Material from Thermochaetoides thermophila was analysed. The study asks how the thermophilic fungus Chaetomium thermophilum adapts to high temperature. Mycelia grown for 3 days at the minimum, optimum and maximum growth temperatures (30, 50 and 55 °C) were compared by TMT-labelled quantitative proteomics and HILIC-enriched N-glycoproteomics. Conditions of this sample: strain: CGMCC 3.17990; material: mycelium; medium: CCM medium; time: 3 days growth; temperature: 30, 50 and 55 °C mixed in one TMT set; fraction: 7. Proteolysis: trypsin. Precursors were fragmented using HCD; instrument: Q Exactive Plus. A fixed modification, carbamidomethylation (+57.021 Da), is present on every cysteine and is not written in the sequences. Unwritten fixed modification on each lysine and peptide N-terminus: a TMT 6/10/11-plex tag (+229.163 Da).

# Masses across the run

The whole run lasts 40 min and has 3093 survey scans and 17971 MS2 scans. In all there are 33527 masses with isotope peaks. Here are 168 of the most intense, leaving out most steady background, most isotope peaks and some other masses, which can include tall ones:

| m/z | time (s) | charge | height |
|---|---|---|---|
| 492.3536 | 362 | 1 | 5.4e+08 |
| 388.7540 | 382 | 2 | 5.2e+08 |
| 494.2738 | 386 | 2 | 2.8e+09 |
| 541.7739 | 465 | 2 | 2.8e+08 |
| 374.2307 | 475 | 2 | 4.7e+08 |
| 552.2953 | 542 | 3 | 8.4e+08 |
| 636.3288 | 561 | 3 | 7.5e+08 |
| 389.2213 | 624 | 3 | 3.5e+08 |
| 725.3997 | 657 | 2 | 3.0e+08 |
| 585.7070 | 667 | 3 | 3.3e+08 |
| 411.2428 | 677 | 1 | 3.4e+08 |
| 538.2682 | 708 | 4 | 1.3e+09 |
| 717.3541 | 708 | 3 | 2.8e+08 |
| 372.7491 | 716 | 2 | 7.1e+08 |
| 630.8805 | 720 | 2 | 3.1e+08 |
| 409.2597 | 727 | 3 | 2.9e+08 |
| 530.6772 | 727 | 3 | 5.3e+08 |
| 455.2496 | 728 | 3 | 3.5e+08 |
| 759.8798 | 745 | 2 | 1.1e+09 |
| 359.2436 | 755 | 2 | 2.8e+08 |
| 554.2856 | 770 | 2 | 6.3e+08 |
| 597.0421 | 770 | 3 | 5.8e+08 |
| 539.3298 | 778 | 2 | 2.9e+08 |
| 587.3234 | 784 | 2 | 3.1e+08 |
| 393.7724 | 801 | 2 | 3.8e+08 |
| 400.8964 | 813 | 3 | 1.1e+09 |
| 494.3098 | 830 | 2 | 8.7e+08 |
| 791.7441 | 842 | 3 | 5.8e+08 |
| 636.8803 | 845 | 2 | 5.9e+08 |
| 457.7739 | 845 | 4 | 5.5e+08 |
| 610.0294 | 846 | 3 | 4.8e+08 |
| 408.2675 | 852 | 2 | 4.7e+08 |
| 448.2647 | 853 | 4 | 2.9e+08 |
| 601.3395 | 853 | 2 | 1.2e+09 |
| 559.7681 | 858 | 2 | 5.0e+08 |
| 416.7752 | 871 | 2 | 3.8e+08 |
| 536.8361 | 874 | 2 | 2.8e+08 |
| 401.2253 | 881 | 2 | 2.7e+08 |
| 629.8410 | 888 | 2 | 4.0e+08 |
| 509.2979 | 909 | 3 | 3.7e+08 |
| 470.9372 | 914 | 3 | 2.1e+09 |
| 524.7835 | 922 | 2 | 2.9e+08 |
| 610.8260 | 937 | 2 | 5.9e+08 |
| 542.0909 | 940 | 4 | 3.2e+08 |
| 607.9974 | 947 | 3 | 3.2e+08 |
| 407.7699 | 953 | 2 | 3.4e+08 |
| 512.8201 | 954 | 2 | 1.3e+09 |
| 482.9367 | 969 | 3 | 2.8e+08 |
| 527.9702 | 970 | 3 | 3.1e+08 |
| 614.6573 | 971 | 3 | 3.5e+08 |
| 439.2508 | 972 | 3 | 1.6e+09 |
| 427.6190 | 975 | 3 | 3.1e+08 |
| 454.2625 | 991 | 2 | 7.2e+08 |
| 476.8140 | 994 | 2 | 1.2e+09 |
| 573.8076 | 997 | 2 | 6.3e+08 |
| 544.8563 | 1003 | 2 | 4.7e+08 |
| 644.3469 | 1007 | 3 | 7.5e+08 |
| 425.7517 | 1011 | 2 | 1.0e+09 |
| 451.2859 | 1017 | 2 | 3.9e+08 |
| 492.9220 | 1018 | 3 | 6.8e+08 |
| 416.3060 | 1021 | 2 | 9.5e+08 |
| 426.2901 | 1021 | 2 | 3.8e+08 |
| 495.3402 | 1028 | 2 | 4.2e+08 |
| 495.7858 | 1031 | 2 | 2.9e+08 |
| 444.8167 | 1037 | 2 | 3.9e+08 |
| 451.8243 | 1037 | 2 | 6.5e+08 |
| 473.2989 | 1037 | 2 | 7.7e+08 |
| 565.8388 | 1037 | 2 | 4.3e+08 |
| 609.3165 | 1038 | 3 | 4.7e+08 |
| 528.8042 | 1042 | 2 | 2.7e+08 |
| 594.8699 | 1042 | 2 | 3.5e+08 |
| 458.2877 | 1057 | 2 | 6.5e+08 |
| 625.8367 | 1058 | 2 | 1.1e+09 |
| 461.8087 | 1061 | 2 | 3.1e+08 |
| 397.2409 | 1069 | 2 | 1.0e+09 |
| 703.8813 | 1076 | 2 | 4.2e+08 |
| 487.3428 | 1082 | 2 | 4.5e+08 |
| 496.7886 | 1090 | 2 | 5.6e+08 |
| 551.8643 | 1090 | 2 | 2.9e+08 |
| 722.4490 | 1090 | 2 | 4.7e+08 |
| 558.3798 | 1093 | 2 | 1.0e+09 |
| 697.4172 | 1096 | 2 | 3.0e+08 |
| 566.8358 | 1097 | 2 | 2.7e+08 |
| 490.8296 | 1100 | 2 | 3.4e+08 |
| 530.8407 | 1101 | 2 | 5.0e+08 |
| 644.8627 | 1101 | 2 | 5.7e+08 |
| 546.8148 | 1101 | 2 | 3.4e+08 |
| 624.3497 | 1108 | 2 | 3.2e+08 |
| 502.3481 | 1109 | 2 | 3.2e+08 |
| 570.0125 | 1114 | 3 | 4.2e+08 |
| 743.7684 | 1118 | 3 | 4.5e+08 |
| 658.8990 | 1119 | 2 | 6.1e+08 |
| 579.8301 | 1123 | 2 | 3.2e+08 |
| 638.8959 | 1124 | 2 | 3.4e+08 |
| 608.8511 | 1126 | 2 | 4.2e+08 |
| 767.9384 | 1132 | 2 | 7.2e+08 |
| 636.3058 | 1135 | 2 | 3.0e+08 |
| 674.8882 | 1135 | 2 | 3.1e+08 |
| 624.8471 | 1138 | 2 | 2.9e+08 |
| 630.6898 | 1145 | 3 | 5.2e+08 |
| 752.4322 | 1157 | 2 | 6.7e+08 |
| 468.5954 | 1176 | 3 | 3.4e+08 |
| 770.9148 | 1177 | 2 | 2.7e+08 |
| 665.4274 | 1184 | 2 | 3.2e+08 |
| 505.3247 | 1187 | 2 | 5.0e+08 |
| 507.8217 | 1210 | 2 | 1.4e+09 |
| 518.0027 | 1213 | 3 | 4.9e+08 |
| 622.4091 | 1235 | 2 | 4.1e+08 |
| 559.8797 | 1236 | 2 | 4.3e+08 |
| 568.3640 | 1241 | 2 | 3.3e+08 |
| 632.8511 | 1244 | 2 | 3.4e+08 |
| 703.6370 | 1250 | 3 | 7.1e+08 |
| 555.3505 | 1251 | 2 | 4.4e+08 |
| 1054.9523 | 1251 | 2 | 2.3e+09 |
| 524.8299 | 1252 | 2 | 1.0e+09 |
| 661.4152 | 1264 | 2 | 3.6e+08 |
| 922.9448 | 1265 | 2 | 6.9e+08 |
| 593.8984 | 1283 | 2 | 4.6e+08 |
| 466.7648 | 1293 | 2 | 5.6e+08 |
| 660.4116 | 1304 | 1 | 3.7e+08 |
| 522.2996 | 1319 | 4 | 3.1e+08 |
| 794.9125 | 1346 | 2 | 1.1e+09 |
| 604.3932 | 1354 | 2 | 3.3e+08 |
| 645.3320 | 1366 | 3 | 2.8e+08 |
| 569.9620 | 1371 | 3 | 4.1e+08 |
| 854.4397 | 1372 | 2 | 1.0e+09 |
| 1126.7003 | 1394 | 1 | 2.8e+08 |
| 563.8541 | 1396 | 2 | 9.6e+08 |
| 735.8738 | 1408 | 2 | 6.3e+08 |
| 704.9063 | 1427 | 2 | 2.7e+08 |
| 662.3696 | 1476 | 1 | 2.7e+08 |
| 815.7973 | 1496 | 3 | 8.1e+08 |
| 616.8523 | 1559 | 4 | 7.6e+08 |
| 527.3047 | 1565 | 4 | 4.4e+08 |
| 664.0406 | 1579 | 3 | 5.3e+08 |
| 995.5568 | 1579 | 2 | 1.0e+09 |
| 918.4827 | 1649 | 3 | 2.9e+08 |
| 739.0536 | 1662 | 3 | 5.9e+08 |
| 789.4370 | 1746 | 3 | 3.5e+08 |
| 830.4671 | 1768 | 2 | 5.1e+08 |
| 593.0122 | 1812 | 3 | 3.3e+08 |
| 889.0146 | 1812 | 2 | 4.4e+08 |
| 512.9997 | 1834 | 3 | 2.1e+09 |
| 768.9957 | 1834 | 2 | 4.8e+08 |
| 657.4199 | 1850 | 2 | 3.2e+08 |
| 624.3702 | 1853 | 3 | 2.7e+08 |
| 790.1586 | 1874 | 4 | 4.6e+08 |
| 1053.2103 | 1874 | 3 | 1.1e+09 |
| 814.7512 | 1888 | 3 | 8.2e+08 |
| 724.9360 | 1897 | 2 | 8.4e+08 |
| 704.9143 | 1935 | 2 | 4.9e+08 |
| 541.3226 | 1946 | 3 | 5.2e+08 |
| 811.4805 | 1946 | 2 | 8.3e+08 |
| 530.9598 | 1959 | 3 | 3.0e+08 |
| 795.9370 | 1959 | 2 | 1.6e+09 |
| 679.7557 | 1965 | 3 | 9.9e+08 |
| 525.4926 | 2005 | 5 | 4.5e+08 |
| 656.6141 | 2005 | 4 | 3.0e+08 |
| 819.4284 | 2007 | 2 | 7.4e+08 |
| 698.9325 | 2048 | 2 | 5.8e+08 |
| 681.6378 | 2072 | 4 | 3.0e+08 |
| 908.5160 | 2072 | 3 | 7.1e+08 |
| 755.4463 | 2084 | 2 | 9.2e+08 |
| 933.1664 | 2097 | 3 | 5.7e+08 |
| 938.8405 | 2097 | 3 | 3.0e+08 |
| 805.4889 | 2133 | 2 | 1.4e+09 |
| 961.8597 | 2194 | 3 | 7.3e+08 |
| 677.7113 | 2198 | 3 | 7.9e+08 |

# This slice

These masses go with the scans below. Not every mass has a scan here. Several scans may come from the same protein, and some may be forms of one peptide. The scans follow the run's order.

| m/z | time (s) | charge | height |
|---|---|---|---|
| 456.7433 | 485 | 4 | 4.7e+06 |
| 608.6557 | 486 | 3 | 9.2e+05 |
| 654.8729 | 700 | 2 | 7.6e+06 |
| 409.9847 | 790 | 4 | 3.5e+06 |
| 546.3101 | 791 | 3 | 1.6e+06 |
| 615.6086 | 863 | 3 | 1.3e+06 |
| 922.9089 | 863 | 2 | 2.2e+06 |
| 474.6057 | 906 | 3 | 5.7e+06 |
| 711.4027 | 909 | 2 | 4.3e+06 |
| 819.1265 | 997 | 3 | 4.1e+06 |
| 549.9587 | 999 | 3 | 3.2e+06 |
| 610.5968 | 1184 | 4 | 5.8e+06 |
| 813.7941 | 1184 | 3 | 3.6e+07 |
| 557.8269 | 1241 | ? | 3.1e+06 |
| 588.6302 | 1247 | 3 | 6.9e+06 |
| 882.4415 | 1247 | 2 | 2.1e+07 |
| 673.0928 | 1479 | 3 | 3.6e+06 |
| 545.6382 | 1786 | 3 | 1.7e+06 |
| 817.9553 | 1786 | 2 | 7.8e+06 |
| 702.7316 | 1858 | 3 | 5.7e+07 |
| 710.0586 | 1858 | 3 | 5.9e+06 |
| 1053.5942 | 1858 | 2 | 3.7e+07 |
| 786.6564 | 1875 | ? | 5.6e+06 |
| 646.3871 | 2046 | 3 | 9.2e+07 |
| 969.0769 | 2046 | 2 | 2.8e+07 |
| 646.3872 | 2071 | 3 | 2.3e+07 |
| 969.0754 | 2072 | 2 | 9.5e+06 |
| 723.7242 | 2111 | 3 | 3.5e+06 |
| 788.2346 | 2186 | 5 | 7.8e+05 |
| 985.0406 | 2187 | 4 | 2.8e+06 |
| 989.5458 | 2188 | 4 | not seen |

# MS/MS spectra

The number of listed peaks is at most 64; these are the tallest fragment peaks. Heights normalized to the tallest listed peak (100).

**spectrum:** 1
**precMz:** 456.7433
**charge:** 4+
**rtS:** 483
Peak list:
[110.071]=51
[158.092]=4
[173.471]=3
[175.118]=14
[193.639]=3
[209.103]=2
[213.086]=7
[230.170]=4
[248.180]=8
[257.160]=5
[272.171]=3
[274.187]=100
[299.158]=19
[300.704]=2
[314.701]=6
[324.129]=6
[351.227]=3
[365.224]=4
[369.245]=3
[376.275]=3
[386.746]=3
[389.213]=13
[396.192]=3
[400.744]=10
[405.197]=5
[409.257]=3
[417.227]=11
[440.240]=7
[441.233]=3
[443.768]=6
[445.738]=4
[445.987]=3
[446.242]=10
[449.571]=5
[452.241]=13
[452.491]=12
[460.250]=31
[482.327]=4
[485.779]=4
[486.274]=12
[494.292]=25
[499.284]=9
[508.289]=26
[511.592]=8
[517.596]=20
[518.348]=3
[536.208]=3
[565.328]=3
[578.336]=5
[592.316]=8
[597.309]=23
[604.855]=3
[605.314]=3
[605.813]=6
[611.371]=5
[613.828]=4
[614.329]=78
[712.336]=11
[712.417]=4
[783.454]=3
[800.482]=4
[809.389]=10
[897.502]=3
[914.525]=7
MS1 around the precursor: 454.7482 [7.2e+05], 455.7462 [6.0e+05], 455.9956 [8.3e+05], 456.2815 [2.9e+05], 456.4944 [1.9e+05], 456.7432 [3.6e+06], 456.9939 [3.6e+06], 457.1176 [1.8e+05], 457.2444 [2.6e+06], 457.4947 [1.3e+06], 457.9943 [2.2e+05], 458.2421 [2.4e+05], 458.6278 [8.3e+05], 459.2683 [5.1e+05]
Candidates, best first:
- RLETANTPDHADVR (prob. 99%)
Fragment annotation:
  110.071 immonium H
  158.092 y1-17
  175.118 y1
  193.639 b1^2+
  209.103 int. HA
  213.086 int. PD
  230.170 cleaved tag
  257.160 y2-17
  274.187 y2
  299.158 y5^2+
  314.701 b3^2+
  324.129 int. DHA
  365.224 b4^2+
  389.213 y3
  396.192 y7-18^2+
  400.744 b5^2+
  405.197 y7^2+
  452.241 precursor-18^4+
  452.491 precursor-17^4+
  460.250 y4
  482.327 b2-17
  499.284 b7-18^2+
  508.289 b7^2+
  517.596 b12^3+
  536.208 int. PDHAD
  597.309 y5
  605.813 b9-17^2+
  611.371 b3-17
  614.329 b9^2+
  712.336 y6
  712.417 b4-17
  783.454 b5-17
  800.482 b5
  809.389 y7
  897.502 b6-17
  914.525 b6

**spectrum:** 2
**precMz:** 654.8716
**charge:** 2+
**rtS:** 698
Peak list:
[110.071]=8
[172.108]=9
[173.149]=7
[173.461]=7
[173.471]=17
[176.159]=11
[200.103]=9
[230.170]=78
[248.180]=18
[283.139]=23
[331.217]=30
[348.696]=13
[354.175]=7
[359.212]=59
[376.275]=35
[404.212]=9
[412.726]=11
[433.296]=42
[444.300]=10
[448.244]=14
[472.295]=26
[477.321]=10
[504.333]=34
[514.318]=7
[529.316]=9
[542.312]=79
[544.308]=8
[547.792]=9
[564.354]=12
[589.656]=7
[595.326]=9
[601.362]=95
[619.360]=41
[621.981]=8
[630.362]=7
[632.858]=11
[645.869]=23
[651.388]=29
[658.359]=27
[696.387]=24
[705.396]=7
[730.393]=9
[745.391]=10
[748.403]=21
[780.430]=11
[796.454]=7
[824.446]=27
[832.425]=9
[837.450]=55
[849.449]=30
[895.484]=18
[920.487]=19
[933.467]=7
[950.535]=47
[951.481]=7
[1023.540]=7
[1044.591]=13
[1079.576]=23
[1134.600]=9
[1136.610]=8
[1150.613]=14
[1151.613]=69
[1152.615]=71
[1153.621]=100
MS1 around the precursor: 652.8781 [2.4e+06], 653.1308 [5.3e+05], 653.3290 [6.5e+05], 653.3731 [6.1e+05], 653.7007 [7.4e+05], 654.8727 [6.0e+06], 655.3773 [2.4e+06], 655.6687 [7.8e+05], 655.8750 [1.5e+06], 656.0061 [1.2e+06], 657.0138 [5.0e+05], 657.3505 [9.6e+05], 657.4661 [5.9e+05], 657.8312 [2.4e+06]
Candidates, best first:
- EIGESSTK (prob. 99%)
Fragment annotation:
  230.170 cleaved tag
  331.217 a1
  359.212 b1
  376.275 y1
  444.300 a2
  472.295 b2
  477.321 y2
  529.316 b3
  564.354 y3
  630.362 a4
  645.869 precursor-18^2+
  651.388 y4
  658.359 b4
  745.391 b5
  780.430 y5
  832.425 b6
  837.450 y6
  933.467 b7
  950.535 y7

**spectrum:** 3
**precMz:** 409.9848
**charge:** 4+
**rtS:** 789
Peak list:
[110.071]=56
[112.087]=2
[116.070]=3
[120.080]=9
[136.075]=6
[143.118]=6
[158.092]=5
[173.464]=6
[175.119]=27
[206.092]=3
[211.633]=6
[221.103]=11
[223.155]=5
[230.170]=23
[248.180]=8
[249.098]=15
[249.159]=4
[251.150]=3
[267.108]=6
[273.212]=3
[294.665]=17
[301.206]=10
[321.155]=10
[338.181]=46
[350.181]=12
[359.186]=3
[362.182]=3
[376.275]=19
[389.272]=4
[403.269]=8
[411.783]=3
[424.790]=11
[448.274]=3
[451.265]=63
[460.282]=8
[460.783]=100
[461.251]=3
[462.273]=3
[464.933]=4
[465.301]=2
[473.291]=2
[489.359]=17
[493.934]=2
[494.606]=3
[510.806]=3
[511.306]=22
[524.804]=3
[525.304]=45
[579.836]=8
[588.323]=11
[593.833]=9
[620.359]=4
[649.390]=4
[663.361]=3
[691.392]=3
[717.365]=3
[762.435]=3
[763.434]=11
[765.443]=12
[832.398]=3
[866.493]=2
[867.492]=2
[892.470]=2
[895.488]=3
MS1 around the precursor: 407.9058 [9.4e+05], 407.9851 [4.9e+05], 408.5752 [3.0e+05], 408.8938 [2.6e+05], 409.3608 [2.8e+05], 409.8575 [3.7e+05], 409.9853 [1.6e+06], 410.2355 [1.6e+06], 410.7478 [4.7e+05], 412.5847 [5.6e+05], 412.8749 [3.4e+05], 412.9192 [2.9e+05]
Candidates, best first:
- AFKDEHIYR (prob. 99%)
Fragment annotation:
  110.071 immonium H
  112.087 immonium R-17
  120.080 immonium F
  136.075 immonium Y
  158.092 y1-17
  175.119 y1
  223.155 int. HI-28
  230.170 cleaved tag
  249.098 int. EH-18
  251.150 int. HI
  267.108 int. EH
  273.212 a1
  294.665 y4^2+
  301.206 b1
  321.155 y2-17
  338.181 y2
  350.181 y5-18^2+
  359.186 y5^2+
  403.269 b3^2+
  448.274 b2
  451.265 y3
  460.783 b4^2+
  473.291 int. KD
  525.304 b5^2+
  588.323 y4
  593.833 b6^2+
  620.359 int. FKD
  717.365 y5
  832.398 y6

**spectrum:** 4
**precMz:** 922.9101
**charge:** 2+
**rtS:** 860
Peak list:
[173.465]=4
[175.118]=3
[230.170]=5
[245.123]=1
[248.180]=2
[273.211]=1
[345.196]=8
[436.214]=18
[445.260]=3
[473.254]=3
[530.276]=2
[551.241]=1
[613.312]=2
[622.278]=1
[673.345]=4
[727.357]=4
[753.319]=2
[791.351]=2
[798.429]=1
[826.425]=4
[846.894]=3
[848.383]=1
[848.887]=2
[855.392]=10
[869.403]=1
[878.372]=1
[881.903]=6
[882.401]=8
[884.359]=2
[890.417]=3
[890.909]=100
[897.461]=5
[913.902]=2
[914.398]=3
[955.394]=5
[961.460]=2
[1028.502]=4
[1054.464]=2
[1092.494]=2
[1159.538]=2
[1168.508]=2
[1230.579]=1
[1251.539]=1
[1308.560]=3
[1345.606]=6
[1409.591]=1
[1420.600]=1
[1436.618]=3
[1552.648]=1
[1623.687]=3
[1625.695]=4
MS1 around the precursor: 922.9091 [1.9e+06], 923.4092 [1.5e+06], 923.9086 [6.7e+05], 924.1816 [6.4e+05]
Candidates, best first:
- DQGM[+15.9949]NVAMMADSSSR (prob. 99%)
Fragment annotation:
  175.118 y1
  230.170 cleaved tag
  245.123 y2-17
  345.196 b1
  436.214 y4
  445.260 a2
  473.254 b2
  530.276 b3
  551.241 y5
  613.312 b4-64
  622.278 y6
  727.357 b5-64
  753.319 y7
  791.351 b5
  826.425 b6-64
  884.359 y8
  890.417 b6
  890.909 precursor-64^2+
  897.461 b7-64
  913.902 precursor-18^2+
  914.398 precursor-17^2+
  955.394 y9
  961.460 b7
  1028.502 b8-64
  1054.464 y10
  1092.494 b8
  1159.538 b9-64
  1168.508 y11
  1230.579 b10-64
  1251.539 y12-64
  1308.560 y13-64
  1345.606 b11-64
  1409.591 b11
  1436.618 y14-64

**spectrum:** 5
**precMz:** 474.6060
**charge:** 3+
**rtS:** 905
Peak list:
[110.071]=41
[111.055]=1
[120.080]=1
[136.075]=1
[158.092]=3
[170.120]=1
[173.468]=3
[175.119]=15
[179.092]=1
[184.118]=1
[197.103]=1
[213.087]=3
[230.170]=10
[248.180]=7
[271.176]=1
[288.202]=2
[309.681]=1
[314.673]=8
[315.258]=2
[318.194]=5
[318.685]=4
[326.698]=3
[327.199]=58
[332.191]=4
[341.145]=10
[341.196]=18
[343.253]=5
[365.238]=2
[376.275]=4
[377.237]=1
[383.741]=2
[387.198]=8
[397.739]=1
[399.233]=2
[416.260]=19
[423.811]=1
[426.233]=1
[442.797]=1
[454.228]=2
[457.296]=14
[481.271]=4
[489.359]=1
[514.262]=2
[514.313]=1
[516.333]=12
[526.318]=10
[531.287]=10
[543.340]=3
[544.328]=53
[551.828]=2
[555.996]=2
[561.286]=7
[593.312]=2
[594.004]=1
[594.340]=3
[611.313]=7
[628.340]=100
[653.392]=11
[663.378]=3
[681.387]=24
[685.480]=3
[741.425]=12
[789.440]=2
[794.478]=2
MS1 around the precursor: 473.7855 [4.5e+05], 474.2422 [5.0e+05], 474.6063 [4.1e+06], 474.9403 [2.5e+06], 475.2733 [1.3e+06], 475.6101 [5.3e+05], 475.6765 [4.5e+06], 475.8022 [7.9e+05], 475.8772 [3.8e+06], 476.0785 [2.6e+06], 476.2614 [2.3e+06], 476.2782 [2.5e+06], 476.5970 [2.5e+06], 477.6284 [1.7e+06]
Candidates, best first:
- INSHLPDQIR (prob. 99%)
Fragment annotation:
  110.071 immonium H
  158.092 y1-17
  175.119 y1
  213.087 int. PD
  230.170 cleaved tag
  271.176 y2-17
  288.202 y2
  314.673 y5^2+
  315.258 a1
  332.191 b4-18^2+
  341.145 int. PDQ
  341.196 b4^2+
  343.253 b1
  397.739 b5^2+
  399.233 y3-17
  416.260 y3
  454.228 int. LPDQ
  457.296 b2
  514.262 y4-17
  516.333 a3
  526.318 b3-18
  531.287 y4
  544.328 b3
  611.313 y5-17
  628.340 y5
  653.392 a4
  663.378 b4-18
  681.387 b4
  741.425 y6
  794.478 b5

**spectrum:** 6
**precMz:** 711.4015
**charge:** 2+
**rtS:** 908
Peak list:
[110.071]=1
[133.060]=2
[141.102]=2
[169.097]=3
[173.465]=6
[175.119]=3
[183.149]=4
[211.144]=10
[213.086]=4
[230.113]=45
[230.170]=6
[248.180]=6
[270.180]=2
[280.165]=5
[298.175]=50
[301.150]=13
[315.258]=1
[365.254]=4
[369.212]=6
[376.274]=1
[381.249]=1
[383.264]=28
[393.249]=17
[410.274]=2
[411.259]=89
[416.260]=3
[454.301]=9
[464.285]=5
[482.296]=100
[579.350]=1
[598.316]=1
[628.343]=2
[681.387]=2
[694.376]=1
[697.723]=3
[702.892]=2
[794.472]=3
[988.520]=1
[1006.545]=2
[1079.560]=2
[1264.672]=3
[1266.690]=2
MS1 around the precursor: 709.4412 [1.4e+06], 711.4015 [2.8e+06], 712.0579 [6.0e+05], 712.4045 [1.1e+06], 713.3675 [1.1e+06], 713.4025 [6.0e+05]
Same neutral mass as scan 5, at another charge and at about the same time. Shared peaks include scan 5's b4, b5, y1, y3 and y5.
Candidates, best first:
- INSHLPDQIR (prob. 90%)
Fragment annotation:
  110.071 immonium H
  175.119 y1
  230.170 cleaved tag
  315.258 a1
  416.260 y3
  628.343 y5
  681.387 b4
  702.892 precursor-17^2+
  794.472 b5
  1006.545 b7
  1079.560 y9

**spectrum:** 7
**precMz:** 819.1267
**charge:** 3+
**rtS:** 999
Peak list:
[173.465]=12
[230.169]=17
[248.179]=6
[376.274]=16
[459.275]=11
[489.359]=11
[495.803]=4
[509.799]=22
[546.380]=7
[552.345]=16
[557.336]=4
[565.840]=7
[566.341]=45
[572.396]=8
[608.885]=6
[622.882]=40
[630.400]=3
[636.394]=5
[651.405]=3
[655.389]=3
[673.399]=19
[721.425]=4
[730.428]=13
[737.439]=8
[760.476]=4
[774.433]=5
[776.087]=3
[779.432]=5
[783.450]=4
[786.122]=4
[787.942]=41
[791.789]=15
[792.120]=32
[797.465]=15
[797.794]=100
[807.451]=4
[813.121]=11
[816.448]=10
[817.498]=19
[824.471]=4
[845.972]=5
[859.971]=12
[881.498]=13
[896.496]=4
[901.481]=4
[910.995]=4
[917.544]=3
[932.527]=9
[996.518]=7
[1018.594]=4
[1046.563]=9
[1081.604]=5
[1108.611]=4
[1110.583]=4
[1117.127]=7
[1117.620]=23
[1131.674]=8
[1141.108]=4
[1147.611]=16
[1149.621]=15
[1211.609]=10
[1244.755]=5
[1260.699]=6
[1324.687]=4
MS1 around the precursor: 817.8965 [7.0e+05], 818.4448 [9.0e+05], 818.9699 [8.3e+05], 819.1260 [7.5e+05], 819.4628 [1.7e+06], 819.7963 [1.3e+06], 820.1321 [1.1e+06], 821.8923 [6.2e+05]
Candidates, best first:
- SGKGETIITNDGSTM[+15.9949]LK (prob. 99%)
Fragment annotation:
  230.169 cleaved tag
  376.274 y1
  459.275 b5^2+
  489.359 y2
  509.799 b6^2+
  557.336 b7-18^2+
  566.341 b7^2+
  572.396 y3-64
  622.882 b8^2+
  636.394 y3
  673.399 b9^2+
  721.425 b10-18^2+
  730.428 b10^2+
  737.439 y4
  760.476 y5-64
  779.432 b11-17^2+
  787.942 b11^2+
  797.794 precursor-64^3+
  807.451 y5-17
  813.121 precursor-18^3+
  816.448 b12^2+
  817.498 y6-64
  824.471 y5
  859.971 b13^2+
  881.498 y6
  901.481 b14-18^2+
  917.544 b5
  932.527 y7-64
  996.518 y7
  1018.594 b6
  1046.563 y8-64
  1131.674 b7
  1147.611 y9-64
  1211.609 y9
  1244.755 b8
  1260.699 y10-64
  1324.687 y10

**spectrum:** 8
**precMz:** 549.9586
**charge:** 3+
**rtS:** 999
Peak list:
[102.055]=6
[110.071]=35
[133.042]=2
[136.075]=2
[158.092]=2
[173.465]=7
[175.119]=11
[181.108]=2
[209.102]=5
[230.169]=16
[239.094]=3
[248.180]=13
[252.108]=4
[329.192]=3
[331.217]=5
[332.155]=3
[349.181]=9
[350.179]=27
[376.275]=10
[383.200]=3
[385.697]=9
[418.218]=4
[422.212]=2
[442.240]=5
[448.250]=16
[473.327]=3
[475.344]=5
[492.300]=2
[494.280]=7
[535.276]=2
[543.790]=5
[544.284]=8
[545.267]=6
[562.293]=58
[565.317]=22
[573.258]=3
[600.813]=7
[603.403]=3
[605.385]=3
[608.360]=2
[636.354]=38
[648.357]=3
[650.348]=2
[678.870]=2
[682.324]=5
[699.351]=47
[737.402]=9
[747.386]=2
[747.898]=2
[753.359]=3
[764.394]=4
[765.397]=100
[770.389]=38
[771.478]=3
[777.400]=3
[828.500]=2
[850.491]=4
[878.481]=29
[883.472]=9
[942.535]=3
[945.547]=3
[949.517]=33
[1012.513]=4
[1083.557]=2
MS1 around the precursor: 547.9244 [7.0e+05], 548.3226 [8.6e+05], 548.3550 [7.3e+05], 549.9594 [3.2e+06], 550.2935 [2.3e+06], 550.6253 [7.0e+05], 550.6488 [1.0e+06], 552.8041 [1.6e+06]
Candidates, best first:
- TYAAEIAHNVSSR (prob. 99%)
Fragment annotation:
  102.055 immonium E
  110.071 immonium H
  136.075 immonium Y
  158.092 y1-17
  175.119 y1
  181.108 int. AH-28
  209.102 int. AH
  230.169 cleaved tag
  252.108 int. HN
  331.217 b1
  332.155 y3-17
  349.181 y3
  350.179 y6^2+
  385.697 y7^2+
  422.212 int. AHNV
  442.240 y8^2+
  448.250 y4
  494.280 b2
  543.790 b8^2+
  544.284 precursor-17^3+
  545.267 y5-17
  562.293 y5
  565.317 b3
  600.813 b9^2+
  608.360 a4
  636.354 b4
  650.348 b10^2+
  682.324 y6-17
  699.351 y6
  737.402 a5
  747.386 b5-18
  753.359 y7-17
  765.397 b5
  770.389 y7
  850.491 a6
  878.481 b6
  883.472 y8
  949.517 b7
  1012.513 y9
  1083.557 y10

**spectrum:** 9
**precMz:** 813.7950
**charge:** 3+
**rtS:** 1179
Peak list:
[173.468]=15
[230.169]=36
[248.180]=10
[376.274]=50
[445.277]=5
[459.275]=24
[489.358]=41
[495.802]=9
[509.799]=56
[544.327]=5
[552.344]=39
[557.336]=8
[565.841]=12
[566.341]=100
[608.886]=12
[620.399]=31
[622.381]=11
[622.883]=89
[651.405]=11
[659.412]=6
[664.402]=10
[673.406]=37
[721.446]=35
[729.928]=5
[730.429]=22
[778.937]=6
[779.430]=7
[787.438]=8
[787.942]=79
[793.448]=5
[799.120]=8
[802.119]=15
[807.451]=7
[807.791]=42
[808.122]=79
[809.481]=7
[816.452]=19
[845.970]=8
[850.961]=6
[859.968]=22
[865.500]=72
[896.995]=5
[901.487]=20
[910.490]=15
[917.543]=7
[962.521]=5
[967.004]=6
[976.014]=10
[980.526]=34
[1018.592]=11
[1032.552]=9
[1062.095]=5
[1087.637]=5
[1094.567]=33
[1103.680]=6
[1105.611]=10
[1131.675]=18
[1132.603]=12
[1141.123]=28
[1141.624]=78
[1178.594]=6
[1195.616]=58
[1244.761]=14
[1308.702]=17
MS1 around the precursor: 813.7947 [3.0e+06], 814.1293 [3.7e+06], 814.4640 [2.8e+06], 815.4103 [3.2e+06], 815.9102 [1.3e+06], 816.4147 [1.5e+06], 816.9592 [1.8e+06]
Against scan 7, this peptide measures about 16.00 Da lighter. Shared peaks include scan 7's b8^2+, b9^2+, b10^2+, b11^2+, b12^2+, b13^2+, y1 and y2. Shifted by that mass: scan 7's y3 to 620.399, y4 to 721.446, y6 to 865.500, y7 to 980.526, y9 to 1195.616.
Candidates, best first:
- SGKGETIITNDGSTMLK (prob. 99%)
Fragment annotation:
  230.169 cleaved tag
  376.274 y1
  459.275 b5^2+
  489.358 y2
  509.799 b6^2+
  544.327 int. KGE
  557.336 b7-18^2+
  566.341 b7^2+
  620.399 y3
  622.883 b8^2+
  664.402 b9-18^2+
  673.406 b9^2+
  721.446 y4
  730.429 b10^2+
  778.937 b11-18^2+
  779.430 b11-17^2+
  787.942 b11^2+
  807.451 b12-18^2+
  807.791 precursor-18^3+
  808.122 precursor-17^3+
  816.452 b12^2+
  850.961 b13-18^2+
  859.968 b13^2+
  865.500 y6
  901.487 b14-18^2+
  910.490 b14^2+
  917.543 b5
  962.521 y7-18
  967.004 b15-18^2+
  976.014 b15^2+
  980.526 y7
  1018.592 b6
  1032.552 b16^2+
  1062.095 y16^2+
  1094.567 y8
  1103.680 a7
  1131.675 b7
  1178.594 y9-17
  1195.616 y9
  1244.761 b8
  1308.702 y10

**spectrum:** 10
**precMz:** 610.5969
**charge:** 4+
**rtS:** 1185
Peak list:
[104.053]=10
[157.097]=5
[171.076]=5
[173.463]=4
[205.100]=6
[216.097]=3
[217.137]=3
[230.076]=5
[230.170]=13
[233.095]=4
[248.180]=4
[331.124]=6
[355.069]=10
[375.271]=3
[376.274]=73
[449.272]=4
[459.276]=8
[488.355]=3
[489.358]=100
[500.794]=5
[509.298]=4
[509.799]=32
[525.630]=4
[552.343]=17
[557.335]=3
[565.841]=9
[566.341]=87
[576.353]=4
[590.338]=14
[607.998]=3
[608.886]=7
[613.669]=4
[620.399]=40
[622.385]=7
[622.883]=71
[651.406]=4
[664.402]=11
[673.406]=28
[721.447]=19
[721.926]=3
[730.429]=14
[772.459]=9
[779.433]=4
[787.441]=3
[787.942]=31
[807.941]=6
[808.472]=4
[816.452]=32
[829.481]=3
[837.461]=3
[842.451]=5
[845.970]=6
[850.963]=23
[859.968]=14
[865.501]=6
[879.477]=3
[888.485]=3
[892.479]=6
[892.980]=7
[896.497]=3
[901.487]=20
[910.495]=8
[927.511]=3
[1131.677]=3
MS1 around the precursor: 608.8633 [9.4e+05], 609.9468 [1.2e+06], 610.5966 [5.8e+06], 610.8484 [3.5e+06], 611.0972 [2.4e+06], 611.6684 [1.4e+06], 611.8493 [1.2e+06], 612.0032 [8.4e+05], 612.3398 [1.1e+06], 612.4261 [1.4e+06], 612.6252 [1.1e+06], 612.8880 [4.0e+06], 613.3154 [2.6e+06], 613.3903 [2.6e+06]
Same neutral mass as scan 9, in a different charge state and at about the same time. The peaks in common include that scan's b12^2+, b13^2+, b14^2+, y1, y2, y3, y4 and y6.
Candidates, best first:
- SGKGETIITNDGSTMLK (prob. 99%)
Fragment annotation:
  104.053 immonium M
  205.100 int. TM-28
  216.097 int. TN
  230.076 int. ND
  230.170 cleaved tag
  233.095 int. TM
  331.124 int. TND
  376.274 y1
  459.276 b5^2+
  489.358 y2
  500.794 b6-18^2+
  509.799 b6^2+
  557.335 b7-18^2+
  566.341 b7^2+
  620.399 y3
  622.883 b8^2+
  664.402 b9-18^2+
  673.406 b9^2+
  721.447 y4
  730.429 b10^2+
  779.433 b11-17^2+
  787.942 b11^2+
  807.941 b12-17^2+
  808.472 y5
  816.452 b12^2+
  850.963 b13-18^2+
  859.968 b13^2+
  865.501 y6
  901.487 b14-18^2+
  910.495 b14^2+
  1131.677 b7

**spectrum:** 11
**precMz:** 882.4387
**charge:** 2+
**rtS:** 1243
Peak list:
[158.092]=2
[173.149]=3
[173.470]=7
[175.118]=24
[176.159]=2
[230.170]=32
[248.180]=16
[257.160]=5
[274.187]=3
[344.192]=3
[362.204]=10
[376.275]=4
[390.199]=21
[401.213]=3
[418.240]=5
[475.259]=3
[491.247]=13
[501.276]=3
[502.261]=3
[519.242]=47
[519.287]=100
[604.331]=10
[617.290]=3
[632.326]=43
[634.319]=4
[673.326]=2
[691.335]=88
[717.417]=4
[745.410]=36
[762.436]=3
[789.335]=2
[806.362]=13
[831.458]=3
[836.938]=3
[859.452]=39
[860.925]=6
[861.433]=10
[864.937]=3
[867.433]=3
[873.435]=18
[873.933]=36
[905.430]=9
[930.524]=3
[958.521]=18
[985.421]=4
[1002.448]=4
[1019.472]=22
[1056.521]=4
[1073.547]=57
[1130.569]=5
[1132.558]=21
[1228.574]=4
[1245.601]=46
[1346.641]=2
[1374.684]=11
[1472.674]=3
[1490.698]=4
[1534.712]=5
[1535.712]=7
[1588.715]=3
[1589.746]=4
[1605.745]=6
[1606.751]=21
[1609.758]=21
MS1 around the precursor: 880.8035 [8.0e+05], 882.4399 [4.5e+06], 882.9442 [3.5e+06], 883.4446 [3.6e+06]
Candidates, best first:
- CELLNVDGDTGSVR (prob. 99%)
Fragment annotation:
  158.092 y1-17
  175.118 y1
  230.170 cleaved tag
  257.160 y2-17
  274.187 y2
  344.192 y3-17
  362.204 a1
  390.199 b1
  401.213 y4-17
  418.240 y4
  491.247 a2
  501.276 y5-18
  502.261 y5-17
  519.242 b2
  519.287 y5
  604.331 a3
  617.290 y6-17
  632.326 b3
  634.319 y6
  673.326 y7-18
  691.335 y7
  717.417 a4
  745.410 b4
  789.335 y8-17
  806.362 y8
  831.458 a5
  859.452 b5
  873.435 precursor-18^2+
  873.933 precursor-17^2+
  905.430 y9
  930.524 a6
  958.521 b6
  1002.448 y10-17
  1019.472 y10
  1056.521 b7-17
  1073.547 b7
  1130.569 b8
  1132.558 y11
  1228.574 b9-17
  1245.601 b9
  1346.641 b10
  1374.684 y13
  1472.674 b12-18
  1490.698 b12

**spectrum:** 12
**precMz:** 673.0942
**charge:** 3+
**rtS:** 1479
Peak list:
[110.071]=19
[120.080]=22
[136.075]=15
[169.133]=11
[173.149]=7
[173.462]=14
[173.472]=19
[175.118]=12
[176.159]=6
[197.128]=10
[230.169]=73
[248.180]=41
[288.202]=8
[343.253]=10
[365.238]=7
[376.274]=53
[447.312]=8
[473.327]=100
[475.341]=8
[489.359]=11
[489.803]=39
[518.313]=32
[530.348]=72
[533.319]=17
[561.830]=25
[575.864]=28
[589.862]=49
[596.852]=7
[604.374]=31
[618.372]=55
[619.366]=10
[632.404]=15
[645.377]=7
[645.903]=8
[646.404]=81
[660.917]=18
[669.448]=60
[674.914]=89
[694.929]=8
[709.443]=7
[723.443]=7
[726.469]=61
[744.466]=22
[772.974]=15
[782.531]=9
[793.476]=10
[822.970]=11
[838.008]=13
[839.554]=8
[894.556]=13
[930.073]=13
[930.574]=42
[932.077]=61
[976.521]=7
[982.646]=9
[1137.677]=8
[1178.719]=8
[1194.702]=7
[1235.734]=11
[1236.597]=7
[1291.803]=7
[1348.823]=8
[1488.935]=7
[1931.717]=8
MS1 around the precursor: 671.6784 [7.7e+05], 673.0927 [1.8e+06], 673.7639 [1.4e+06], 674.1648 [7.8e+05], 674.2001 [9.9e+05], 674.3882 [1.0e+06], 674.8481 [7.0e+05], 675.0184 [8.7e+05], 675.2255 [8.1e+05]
Candidates, best first: none found

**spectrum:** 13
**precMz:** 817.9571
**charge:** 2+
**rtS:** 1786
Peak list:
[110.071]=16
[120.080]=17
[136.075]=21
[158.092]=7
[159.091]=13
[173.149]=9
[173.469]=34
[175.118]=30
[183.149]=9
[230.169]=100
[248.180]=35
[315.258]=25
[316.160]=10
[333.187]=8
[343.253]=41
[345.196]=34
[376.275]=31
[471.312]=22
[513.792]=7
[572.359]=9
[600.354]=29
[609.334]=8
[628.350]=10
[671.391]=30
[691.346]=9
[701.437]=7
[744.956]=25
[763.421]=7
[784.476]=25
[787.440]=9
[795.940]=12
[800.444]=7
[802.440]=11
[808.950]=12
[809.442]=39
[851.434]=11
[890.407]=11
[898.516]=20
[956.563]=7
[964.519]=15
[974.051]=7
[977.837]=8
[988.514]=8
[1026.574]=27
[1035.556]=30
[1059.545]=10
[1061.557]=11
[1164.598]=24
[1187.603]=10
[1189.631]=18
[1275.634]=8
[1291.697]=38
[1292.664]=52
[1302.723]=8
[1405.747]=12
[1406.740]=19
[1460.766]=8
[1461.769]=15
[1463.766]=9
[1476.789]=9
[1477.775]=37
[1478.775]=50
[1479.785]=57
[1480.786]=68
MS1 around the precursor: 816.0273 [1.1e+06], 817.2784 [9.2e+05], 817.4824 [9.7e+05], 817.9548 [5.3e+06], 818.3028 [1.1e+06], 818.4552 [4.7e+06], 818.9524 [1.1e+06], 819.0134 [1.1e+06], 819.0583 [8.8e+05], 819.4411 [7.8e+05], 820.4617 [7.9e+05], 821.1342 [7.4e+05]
Candidates, best first:
- LQEALNQYLGTR (prob. 99%)
Fragment annotation:
  136.075 immonium Y
  158.092 y1-17
  175.118 y1
  230.169 cleaved tag
  315.258 a1
  316.160 y3-17
  333.187 y3
  343.253 b1
  471.312 b2
  572.359 a3
  600.354 b3
  609.334 y5
  671.391 b4
  784.476 b5
  808.950 precursor-18^2+
  809.442 precursor-17^2+
  851.434 y7
  898.516 b6
  964.519 y8
  1026.574 b7
  1035.556 y9
  1164.598 y10
  1189.631 b8
  1275.634 y11-17
  1292.664 y11
  1302.723 b9

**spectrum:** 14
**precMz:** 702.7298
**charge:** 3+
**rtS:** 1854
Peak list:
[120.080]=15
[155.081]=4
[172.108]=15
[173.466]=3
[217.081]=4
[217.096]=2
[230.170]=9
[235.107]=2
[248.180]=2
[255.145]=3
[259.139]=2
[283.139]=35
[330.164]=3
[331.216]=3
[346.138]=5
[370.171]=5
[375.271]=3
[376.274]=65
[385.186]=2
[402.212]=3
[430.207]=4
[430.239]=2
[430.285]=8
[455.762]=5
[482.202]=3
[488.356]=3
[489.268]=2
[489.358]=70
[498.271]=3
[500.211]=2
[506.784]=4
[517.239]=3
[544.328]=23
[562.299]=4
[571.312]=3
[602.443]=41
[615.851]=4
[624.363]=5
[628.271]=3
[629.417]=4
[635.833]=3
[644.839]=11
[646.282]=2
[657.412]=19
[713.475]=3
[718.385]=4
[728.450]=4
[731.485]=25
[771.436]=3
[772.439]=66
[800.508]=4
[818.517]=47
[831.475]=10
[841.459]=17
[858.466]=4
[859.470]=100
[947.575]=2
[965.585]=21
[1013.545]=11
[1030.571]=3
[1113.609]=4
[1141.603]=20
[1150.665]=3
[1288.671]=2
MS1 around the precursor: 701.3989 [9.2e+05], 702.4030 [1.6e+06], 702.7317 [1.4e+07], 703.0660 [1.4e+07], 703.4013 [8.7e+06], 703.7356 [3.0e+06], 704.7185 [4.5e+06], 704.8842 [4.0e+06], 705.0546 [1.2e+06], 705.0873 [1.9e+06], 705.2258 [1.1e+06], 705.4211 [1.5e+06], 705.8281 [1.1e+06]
Candidates, best first:
- TVNIDSPGQFSELLK (prob. 99%)
Fragment annotation:
  120.080 immonium F
  155.081 int. PG
  217.081 int. SE
  217.096 int. FS-18
  230.170 cleaved tag
  235.107 int. FS
  283.139 int. PGQ
  330.164 int. SEL
  331.216 b1
  370.171 int. SPGQ
  376.274 y1
  430.207 int. PGQF
  430.285 b2
  489.358 y2
  517.239 int. PGQFS
  544.328 b3
  602.443 y3
  615.851 y9-17^2+
  624.363 y9^2+
  629.417 a4
  646.282 int. PGQFSE
  657.412 b4
  713.475 y4-18
  731.485 y4
  772.439 b5
  800.508 y5-18
  818.517 y5
  831.475 a6
  841.459 b6-18
  859.470 b6
  947.575 y6-18
  965.585 y6
  1013.545 b8
  1113.609 a9
  1141.603 b9
  1150.665 y8
  1288.671 b10

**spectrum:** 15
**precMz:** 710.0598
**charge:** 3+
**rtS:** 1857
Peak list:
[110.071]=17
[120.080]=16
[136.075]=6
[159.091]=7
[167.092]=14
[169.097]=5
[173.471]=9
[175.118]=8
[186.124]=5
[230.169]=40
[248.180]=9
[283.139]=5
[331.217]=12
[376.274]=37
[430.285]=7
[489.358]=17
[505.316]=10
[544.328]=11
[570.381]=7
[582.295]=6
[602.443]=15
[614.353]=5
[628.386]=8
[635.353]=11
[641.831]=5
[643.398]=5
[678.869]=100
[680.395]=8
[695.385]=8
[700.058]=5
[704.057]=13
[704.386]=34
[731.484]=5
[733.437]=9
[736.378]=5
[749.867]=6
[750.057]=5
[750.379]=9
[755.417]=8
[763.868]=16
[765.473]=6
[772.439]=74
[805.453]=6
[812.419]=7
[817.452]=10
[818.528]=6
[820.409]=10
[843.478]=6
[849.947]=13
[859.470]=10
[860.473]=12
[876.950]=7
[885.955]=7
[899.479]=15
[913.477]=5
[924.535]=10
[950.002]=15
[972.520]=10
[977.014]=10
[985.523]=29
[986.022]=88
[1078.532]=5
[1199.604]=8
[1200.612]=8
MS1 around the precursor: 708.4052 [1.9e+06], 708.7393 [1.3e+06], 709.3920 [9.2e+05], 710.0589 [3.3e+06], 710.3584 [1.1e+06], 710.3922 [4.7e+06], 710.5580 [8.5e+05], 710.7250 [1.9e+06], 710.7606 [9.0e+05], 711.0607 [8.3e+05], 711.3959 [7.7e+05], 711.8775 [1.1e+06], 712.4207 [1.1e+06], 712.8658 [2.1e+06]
Candidates, best first: unassigned

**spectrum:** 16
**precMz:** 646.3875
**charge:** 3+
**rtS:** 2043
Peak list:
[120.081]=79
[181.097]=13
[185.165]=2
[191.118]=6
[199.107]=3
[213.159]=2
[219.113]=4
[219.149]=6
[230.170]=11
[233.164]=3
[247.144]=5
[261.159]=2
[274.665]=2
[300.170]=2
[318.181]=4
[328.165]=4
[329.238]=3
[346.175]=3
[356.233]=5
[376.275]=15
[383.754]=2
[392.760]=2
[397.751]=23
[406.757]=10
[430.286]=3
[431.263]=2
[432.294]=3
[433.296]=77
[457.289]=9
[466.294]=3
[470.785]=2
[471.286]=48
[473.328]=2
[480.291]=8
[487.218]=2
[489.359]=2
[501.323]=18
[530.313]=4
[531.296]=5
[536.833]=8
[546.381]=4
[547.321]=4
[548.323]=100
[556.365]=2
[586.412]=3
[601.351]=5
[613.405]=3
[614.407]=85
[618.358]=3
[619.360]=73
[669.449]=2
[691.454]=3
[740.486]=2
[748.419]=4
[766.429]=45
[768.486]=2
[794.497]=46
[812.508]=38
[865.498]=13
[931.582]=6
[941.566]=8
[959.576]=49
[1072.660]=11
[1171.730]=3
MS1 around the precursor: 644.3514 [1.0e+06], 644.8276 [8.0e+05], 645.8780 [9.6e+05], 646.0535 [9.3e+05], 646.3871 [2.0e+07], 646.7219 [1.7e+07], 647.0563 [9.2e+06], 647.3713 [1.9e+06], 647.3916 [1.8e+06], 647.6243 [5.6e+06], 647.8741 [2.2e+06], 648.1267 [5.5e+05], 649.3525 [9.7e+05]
Candidates, best first:
- VTALPTFIVFAN[+0.9840]GK (prob. 99%)
Fragment annotation:
  120.081 immonium F
  181.097 int. PT-18
  185.165 int. IV-28
  191.118 int. FA-28
  199.107 int. PT
  213.159 int. IV
  219.113 int. FA
  219.149 int. VF-28
  230.170 cleaved tag
  233.164 int. FI-28
  247.144 int. VF
  261.159 int. FI
  274.665 y3^2+
  318.181 int. VFA
  328.165 int. PTF-18
  329.238 b1
  346.175 int. PTF
  376.275 y1
  430.286 b2
  431.263 int. IVFA
  433.296 y2
  473.328 a3
  501.323 b3
  530.313 y3-18
  531.296 y3-17
  548.323 y3
  586.412 a4
  601.351 y4-18
  614.407 b4
  619.360 y4
  766.429 y5
  794.497 b6-18
  812.508 b6
  865.498 y6
  931.582 a7
  941.566 b7-18
  959.576 b7
  1072.660 b8
  1171.730 b9

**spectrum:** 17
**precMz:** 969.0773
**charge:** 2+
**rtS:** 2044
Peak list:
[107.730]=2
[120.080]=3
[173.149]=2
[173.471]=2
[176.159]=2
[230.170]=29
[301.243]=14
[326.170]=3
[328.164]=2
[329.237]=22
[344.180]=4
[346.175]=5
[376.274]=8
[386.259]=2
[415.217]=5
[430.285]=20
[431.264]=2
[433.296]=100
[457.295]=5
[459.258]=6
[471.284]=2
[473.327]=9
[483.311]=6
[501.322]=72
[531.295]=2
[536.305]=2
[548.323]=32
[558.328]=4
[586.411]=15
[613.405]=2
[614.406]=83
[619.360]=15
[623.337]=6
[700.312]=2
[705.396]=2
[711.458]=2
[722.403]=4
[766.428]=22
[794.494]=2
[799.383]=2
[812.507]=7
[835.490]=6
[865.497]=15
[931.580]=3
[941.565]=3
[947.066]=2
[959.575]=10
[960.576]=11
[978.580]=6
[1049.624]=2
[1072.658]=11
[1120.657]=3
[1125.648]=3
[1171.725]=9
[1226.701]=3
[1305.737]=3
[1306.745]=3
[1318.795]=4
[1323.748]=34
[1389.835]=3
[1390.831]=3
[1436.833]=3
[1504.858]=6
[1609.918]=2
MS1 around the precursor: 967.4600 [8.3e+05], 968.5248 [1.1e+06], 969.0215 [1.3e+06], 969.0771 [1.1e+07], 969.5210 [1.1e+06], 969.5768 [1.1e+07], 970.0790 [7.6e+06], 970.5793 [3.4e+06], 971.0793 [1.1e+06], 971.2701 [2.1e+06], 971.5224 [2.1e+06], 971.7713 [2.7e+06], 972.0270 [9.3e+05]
Same neutral mass as scan 16, at another charge and at about the same time. Shared peaks include that scan's b8, b9, y1, y2, y3, y4, y5 and y6.
Candidates, best first:
- VTALPTFIVFAN[+0.9840]GK (prob. 99%)
Fragment annotation:
  120.080 immonium F
  230.170 cleaved tag
  301.243 a1
  328.164 int. PTF-18
  329.237 b1
  346.175 int. PTF
  376.274 y1
  430.285 b2
  431.264 int. IVFA
  433.296 y2
  459.258 int. LPTF
  473.327 a3
  483.311 b3-18
  501.322 b3
  531.295 y3-17
  548.323 y3
  558.328 int. PTFIV
  586.411 a4
  614.406 b4
  619.360 y4
  705.396 int. PTFIVF
  711.458 b5
  766.428 y5
  794.494 b6-18
  812.507 b6
  865.497 y6
  931.580 a7
  941.565 b7-18
  959.575 b7
  960.576 b7 isotope
  978.580 y7
  1072.658 b8
  1125.648 y8
  1171.725 b9
  1226.701 y9
  1305.737 y10-18
  1306.745 y10-18 isotope
  1318.795 b10
  1323.748 y10
  1389.835 b11
  1390.831 b11 isotope
  1436.833 y11
  1504.858 b12

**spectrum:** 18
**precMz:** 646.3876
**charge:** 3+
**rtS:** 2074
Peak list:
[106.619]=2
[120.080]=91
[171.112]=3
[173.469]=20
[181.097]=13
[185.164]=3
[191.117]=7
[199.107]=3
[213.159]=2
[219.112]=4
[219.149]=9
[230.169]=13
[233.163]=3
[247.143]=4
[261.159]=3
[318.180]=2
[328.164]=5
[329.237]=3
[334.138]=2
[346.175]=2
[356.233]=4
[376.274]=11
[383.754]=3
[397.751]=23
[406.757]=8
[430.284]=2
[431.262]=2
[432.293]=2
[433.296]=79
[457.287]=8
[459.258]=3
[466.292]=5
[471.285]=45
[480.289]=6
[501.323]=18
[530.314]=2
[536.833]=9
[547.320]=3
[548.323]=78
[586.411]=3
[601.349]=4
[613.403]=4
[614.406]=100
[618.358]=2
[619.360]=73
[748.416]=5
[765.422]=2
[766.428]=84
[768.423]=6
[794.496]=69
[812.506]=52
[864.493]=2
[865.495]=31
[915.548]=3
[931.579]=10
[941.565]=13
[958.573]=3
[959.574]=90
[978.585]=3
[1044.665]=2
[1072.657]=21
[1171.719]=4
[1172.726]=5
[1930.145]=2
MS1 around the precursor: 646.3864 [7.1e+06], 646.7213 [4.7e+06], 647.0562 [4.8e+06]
The same precursor as scan 16. Recurring here: scan 16's b8, b9, y1, y2, y3, y4, y5 and y6.
Candidates, best first:
- VTALPTFIVFAN[+0.9840]GK (prob. 99%)
Fragment annotation:
  120.080 immonium F
  171.112 int. PT-28
  181.097 int. PT-18
  185.164 int. IV-28
  191.117 int. FA-28
  199.107 int. PT
  213.159 int. IV
  219.112 int. FA
  219.149 int. VF-28
  230.169 cleaved tag
  233.163 int. FI-28
  247.143 int. VF
  261.159 int. FI
  318.180 int. VFA
  328.164 int. PTF-18
  329.237 b1
  334.138 int. FAN[+0.9840]
  346.175 int. PTF
  376.274 y1
  430.284 b2
  431.262 int. IVFA
  433.296 y2
  459.258 int. LPTF
  501.323 b3
  530.314 y3-18
  548.323 y3
  586.411 a4
  601.349 y4-18
  614.406 b4
  619.360 y4
  766.428 y5
  794.496 b6-18
  812.506 b6
  865.495 y6
  931.579 a7
  941.565 b7-18
  959.574 b7
  978.585 y7
  1044.665 a8
  1072.657 b8
  1171.719 b9
  1172.726 b9 isotope

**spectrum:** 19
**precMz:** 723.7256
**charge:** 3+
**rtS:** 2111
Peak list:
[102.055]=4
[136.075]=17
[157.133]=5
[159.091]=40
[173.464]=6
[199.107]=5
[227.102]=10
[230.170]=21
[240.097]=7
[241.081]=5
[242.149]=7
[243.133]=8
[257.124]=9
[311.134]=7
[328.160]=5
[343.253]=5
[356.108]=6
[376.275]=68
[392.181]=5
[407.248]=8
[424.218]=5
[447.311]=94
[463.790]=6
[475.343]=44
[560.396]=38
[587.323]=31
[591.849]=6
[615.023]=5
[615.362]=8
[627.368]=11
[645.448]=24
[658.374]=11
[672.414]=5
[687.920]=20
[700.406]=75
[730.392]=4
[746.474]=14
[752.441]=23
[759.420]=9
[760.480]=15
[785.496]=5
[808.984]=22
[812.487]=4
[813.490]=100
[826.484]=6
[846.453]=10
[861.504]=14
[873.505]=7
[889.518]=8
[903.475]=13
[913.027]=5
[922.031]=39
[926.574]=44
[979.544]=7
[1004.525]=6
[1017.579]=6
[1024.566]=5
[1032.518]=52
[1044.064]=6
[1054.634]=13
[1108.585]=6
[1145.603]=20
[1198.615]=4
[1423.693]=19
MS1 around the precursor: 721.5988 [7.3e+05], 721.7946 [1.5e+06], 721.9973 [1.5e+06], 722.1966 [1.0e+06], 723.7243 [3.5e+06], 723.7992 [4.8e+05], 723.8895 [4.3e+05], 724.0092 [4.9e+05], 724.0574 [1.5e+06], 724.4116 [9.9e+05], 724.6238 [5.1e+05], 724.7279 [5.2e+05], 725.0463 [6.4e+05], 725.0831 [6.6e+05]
Candidates, best first:
- LWETSGELYDWIAK (prob. 99%)
Fragment annotation:
  102.055 immonium E
  136.075 immonium Y
  159.091 immonium W
  230.170 cleaved tag
  343.253 b1
  376.275 y1
  392.181 int. LYD
  447.311 y2
  560.396 y3
  658.374 b3
  746.474 y4
  759.420 b4
  846.453 b5
  861.504 y5
  903.475 b6
  1004.525 a7
  1024.566 y6
  1032.518 b7
  1145.603 b8
  1423.693 b10

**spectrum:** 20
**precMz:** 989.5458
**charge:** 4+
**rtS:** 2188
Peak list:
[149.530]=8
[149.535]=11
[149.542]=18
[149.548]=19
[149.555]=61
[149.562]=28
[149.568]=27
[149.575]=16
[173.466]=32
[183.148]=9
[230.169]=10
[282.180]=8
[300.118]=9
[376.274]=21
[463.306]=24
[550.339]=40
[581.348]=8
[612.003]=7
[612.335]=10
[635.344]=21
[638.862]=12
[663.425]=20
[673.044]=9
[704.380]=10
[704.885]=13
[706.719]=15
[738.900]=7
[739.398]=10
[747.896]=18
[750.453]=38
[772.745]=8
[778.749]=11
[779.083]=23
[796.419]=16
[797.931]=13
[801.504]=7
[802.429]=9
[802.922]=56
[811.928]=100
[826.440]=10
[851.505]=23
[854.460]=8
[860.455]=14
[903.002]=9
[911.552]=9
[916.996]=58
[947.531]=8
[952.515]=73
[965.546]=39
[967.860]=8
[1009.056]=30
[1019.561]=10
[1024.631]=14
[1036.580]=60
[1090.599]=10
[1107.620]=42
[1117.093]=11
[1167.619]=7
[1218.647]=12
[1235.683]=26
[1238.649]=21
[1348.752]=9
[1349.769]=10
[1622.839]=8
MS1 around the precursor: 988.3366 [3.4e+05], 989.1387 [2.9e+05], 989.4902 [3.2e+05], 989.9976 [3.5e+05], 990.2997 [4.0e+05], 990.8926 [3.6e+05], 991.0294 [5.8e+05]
Candidates, best first:
- AAAAAVQVLHDMSQP[+15.9949]IALTDTAALLQAANTSLSSK as its M+2 isotope (prob. 85%)
- something unlisted (prob. 15%)
Fragment annotation:
  230.169 cleaved tag
  376.274 y1
  463.306 y2
  550.339 y3
  581.348 b10^2+
  638.862 b11^2+
  663.425 y4
  704.380 b12^2+
  704.885 b12^2+ isotope
  738.900 b13-18^2+
  739.398 b13-18^2+ isotope
  747.896 b13^2+
  750.453 y5
  802.922 b14-18^2+
  811.928 b14^2+
  851.505 y6
  911.552 b8
  947.531 y7-18
  952.515 y17-17^2+
  965.546 y7
  1009.056 y18-17^2+
  1019.561 y8-17
  1024.631 b9
  1036.580 y8
  1107.620 y9
  1218.647 y10-17
  1235.683 y10
  1348.752 y11
  1622.839 b14

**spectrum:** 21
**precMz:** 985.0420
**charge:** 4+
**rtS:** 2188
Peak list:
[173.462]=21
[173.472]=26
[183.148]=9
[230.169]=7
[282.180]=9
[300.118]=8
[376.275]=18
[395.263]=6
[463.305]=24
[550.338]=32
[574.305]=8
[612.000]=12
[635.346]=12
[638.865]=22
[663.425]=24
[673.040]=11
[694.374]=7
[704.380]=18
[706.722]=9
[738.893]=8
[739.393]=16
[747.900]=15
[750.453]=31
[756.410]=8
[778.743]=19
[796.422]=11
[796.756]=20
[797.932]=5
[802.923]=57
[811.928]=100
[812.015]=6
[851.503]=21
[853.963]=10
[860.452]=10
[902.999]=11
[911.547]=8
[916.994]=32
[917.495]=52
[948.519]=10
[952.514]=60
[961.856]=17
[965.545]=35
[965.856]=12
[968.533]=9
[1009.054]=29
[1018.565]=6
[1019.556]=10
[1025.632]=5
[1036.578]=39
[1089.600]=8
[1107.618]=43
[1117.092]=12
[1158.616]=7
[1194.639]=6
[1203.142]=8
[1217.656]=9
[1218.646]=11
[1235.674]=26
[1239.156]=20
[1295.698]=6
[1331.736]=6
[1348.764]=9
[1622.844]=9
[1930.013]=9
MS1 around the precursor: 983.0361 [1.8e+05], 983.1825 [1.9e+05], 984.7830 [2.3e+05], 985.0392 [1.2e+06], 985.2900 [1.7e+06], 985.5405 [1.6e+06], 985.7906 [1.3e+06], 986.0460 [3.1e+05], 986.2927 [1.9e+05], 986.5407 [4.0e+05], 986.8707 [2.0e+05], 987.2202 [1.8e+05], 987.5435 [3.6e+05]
Candidates, best first:
- AAAAAVQVLHDMSQPIALTDTAALLQAANTSLSSK (prob. 99%)
Fragment annotation:
  230.169 cleaved tag
  282.180 int. PIA
  376.275 y1
  395.263 int. PIAL
  463.305 y2
  550.338 y3
  638.865 b11^2+
  663.425 y4
  704.380 b12^2+
  738.893 b13-18^2+
  747.900 b13^2+
  750.453 y5
  802.923 b14-18^2+
  811.928 b14^2+
  851.503 y6
  860.452 b15^2+
  911.547 b8
  916.994 b16^2+
  917.495 b16^2+ isotope
  948.519 y7-17
  952.514 b17^2+
  965.545 y7
  1009.054 b18^2+
  1018.565 y8-18
  1019.556 y8-17
  1036.578 y8
  1089.600 y9-18
  1107.618 y9
  1117.092 b20^2+
  1158.616 b21-18^2+
  1203.142 b22^2+
  1217.656 y10-18
  1218.646 y10-17
  1235.674 y10
  1331.736 y11-17
  1348.764 y11
  1622.844 b14

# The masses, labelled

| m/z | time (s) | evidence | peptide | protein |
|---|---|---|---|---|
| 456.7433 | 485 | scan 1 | RLETANTPDHADVR | Signal recognition particle subunit SRP72 (G0S7U1) |
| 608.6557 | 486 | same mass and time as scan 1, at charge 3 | RLETANTPDHADVR | Signal recognition particle subunit SRP72 (G0S7U1) |
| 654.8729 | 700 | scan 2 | EIGESSTK | Signal recognition particle subunit SRP72 (G0S7U1) |
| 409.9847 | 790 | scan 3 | AFKDEHIYR | tRNA pseudouridine synthase 1 (G0S3J9) |
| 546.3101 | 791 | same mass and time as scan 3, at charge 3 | AFKDEHIYR | tRNA pseudouridine synthase 1 (G0S3J9) |
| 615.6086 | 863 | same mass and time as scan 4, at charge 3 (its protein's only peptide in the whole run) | DQGM[+15.9949]NVAMMADSSSR | V-type proton ATPase catalytic subunit A (G0S792) (rests on one peptide) |
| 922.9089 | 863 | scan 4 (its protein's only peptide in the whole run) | DQGM[+15.9949]NVAMMADSSSR | V-type proton ATPase catalytic subunit A (G0S792) (rests on one peptide) |
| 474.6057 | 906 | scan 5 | INSHLPDQIR | tRNA pseudouridine synthase 1 (G0S3J9) |
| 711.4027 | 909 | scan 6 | INSHLPDQIR | tRNA pseudouridine synthase 1 (G0S3J9) |
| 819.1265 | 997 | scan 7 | SGKGETIITNDGSTM[+15.9949]LK | T-complex protein 1 subunit delta (G0SBR0) |
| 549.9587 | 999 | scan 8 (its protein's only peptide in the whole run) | TYAAEIAHNVSSR | 60S ribosomal protein L32-like protein (G0S6V4) (rests on one peptide) |
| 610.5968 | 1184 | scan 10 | SGKGETIITNDGSTMLK | T-complex protein 1 subunit delta (G0SBR0) |
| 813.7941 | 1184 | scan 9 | SGKGETIITNDGSTMLK | T-complex protein 1 subunit delta (G0SBR0) |
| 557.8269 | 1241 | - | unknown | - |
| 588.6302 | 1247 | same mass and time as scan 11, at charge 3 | CELLNVDGDTGSVR | Putative thioredoxin protein (G0SHR8) |
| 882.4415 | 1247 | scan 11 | CELLNVDGDTGSVR | Putative thioredoxin protein (G0SHR8) |
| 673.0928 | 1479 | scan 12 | unknown | - |
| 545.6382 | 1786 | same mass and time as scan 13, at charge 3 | LQEALNQYLGTR | tRNA pseudouridine synthase 1 (G0S3J9) |
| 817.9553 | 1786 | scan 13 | LQEALNQYLGTR | tRNA pseudouridine synthase 1 (G0S3J9) |
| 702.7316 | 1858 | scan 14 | TVNIDSPGQFSELLK | Putative thioredoxin protein (G0SHR8) |
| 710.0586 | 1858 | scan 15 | unknown | - |
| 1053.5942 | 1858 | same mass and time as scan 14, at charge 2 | TVNIDSPGQFSELLK | Putative thioredoxin protein (G0SHR8) |
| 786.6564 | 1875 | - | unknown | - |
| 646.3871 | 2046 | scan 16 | VTALPTFIVFAN[+0.9840]GK | Putative thioredoxin protein (G0SHR8) |
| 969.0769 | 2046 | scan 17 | VTALPTFIVFAN[+0.9840]GK | Putative thioredoxin protein (G0SHR8) |
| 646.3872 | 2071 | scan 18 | VTALPTFIVFAN[+0.9840]GK | Putative thioredoxin protein (G0SHR8) |
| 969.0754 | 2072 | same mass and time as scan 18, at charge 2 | VTALPTFIVFAN[+0.9840]GK | Putative thioredoxin protein (G0SHR8) |
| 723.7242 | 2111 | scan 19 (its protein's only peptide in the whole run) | LWETSGELYDWIAK | phosphoadenylyl-sulfate reductase (thioredoxin) (G0S138) (rests on one peptide) |
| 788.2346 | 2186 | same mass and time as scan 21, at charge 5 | AAAAAVQVLHDMSQPIALTDTAALLQAANTSLSSK | T-complex protein 1 subunit delta (G0SBR0) |
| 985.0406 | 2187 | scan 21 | AAAAAVQVLHDMSQPIALTDTAALLQAANTSLSSK | T-complex protein 1 subunit delta (G0SBR0) |
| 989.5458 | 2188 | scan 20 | AAAAAVQVLHDMSQP[+15.9949]IALTDTAALLQAANTSLSSK as its M+2 isotope | T-complex protein 1 subunit delta (G0SBR0) |

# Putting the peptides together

- Scans 1 and 2: 2 peptides of Signal recognition particle subunit SRP72 (CTHT_0028810, G0S7U1, Chaetomium thermophilum). These scans cover residues 262-269 and 413-426 of its 682 residues.
- Scans 3, 5, 6 and 13: 3 peptides of tRNA pseudouridine synthase 1 (CTHT_0021520, G0S3J9, Chaetomium thermophilum). These scans cover residues 212-221, 447-458 and 582-590 of its 658 residues.
- Scans 7, 9, 10, 20 and 21: 2 peptides of T-complex protein 1 subunit delta (CTHT_0054460, G0SBR0, Chaetomium thermophilum). These scans cover residues 79-95 and 156-190 of its 557 residues.
- Scans 11, 14, 16, 17 and 18: 3 peptides of Putative thioredoxin protein (CTHT_0073130, G0SHR8, Chaetomium thermophilum). These scans cover residues 5-19, 75-88 and 153-166 of its 333 residues.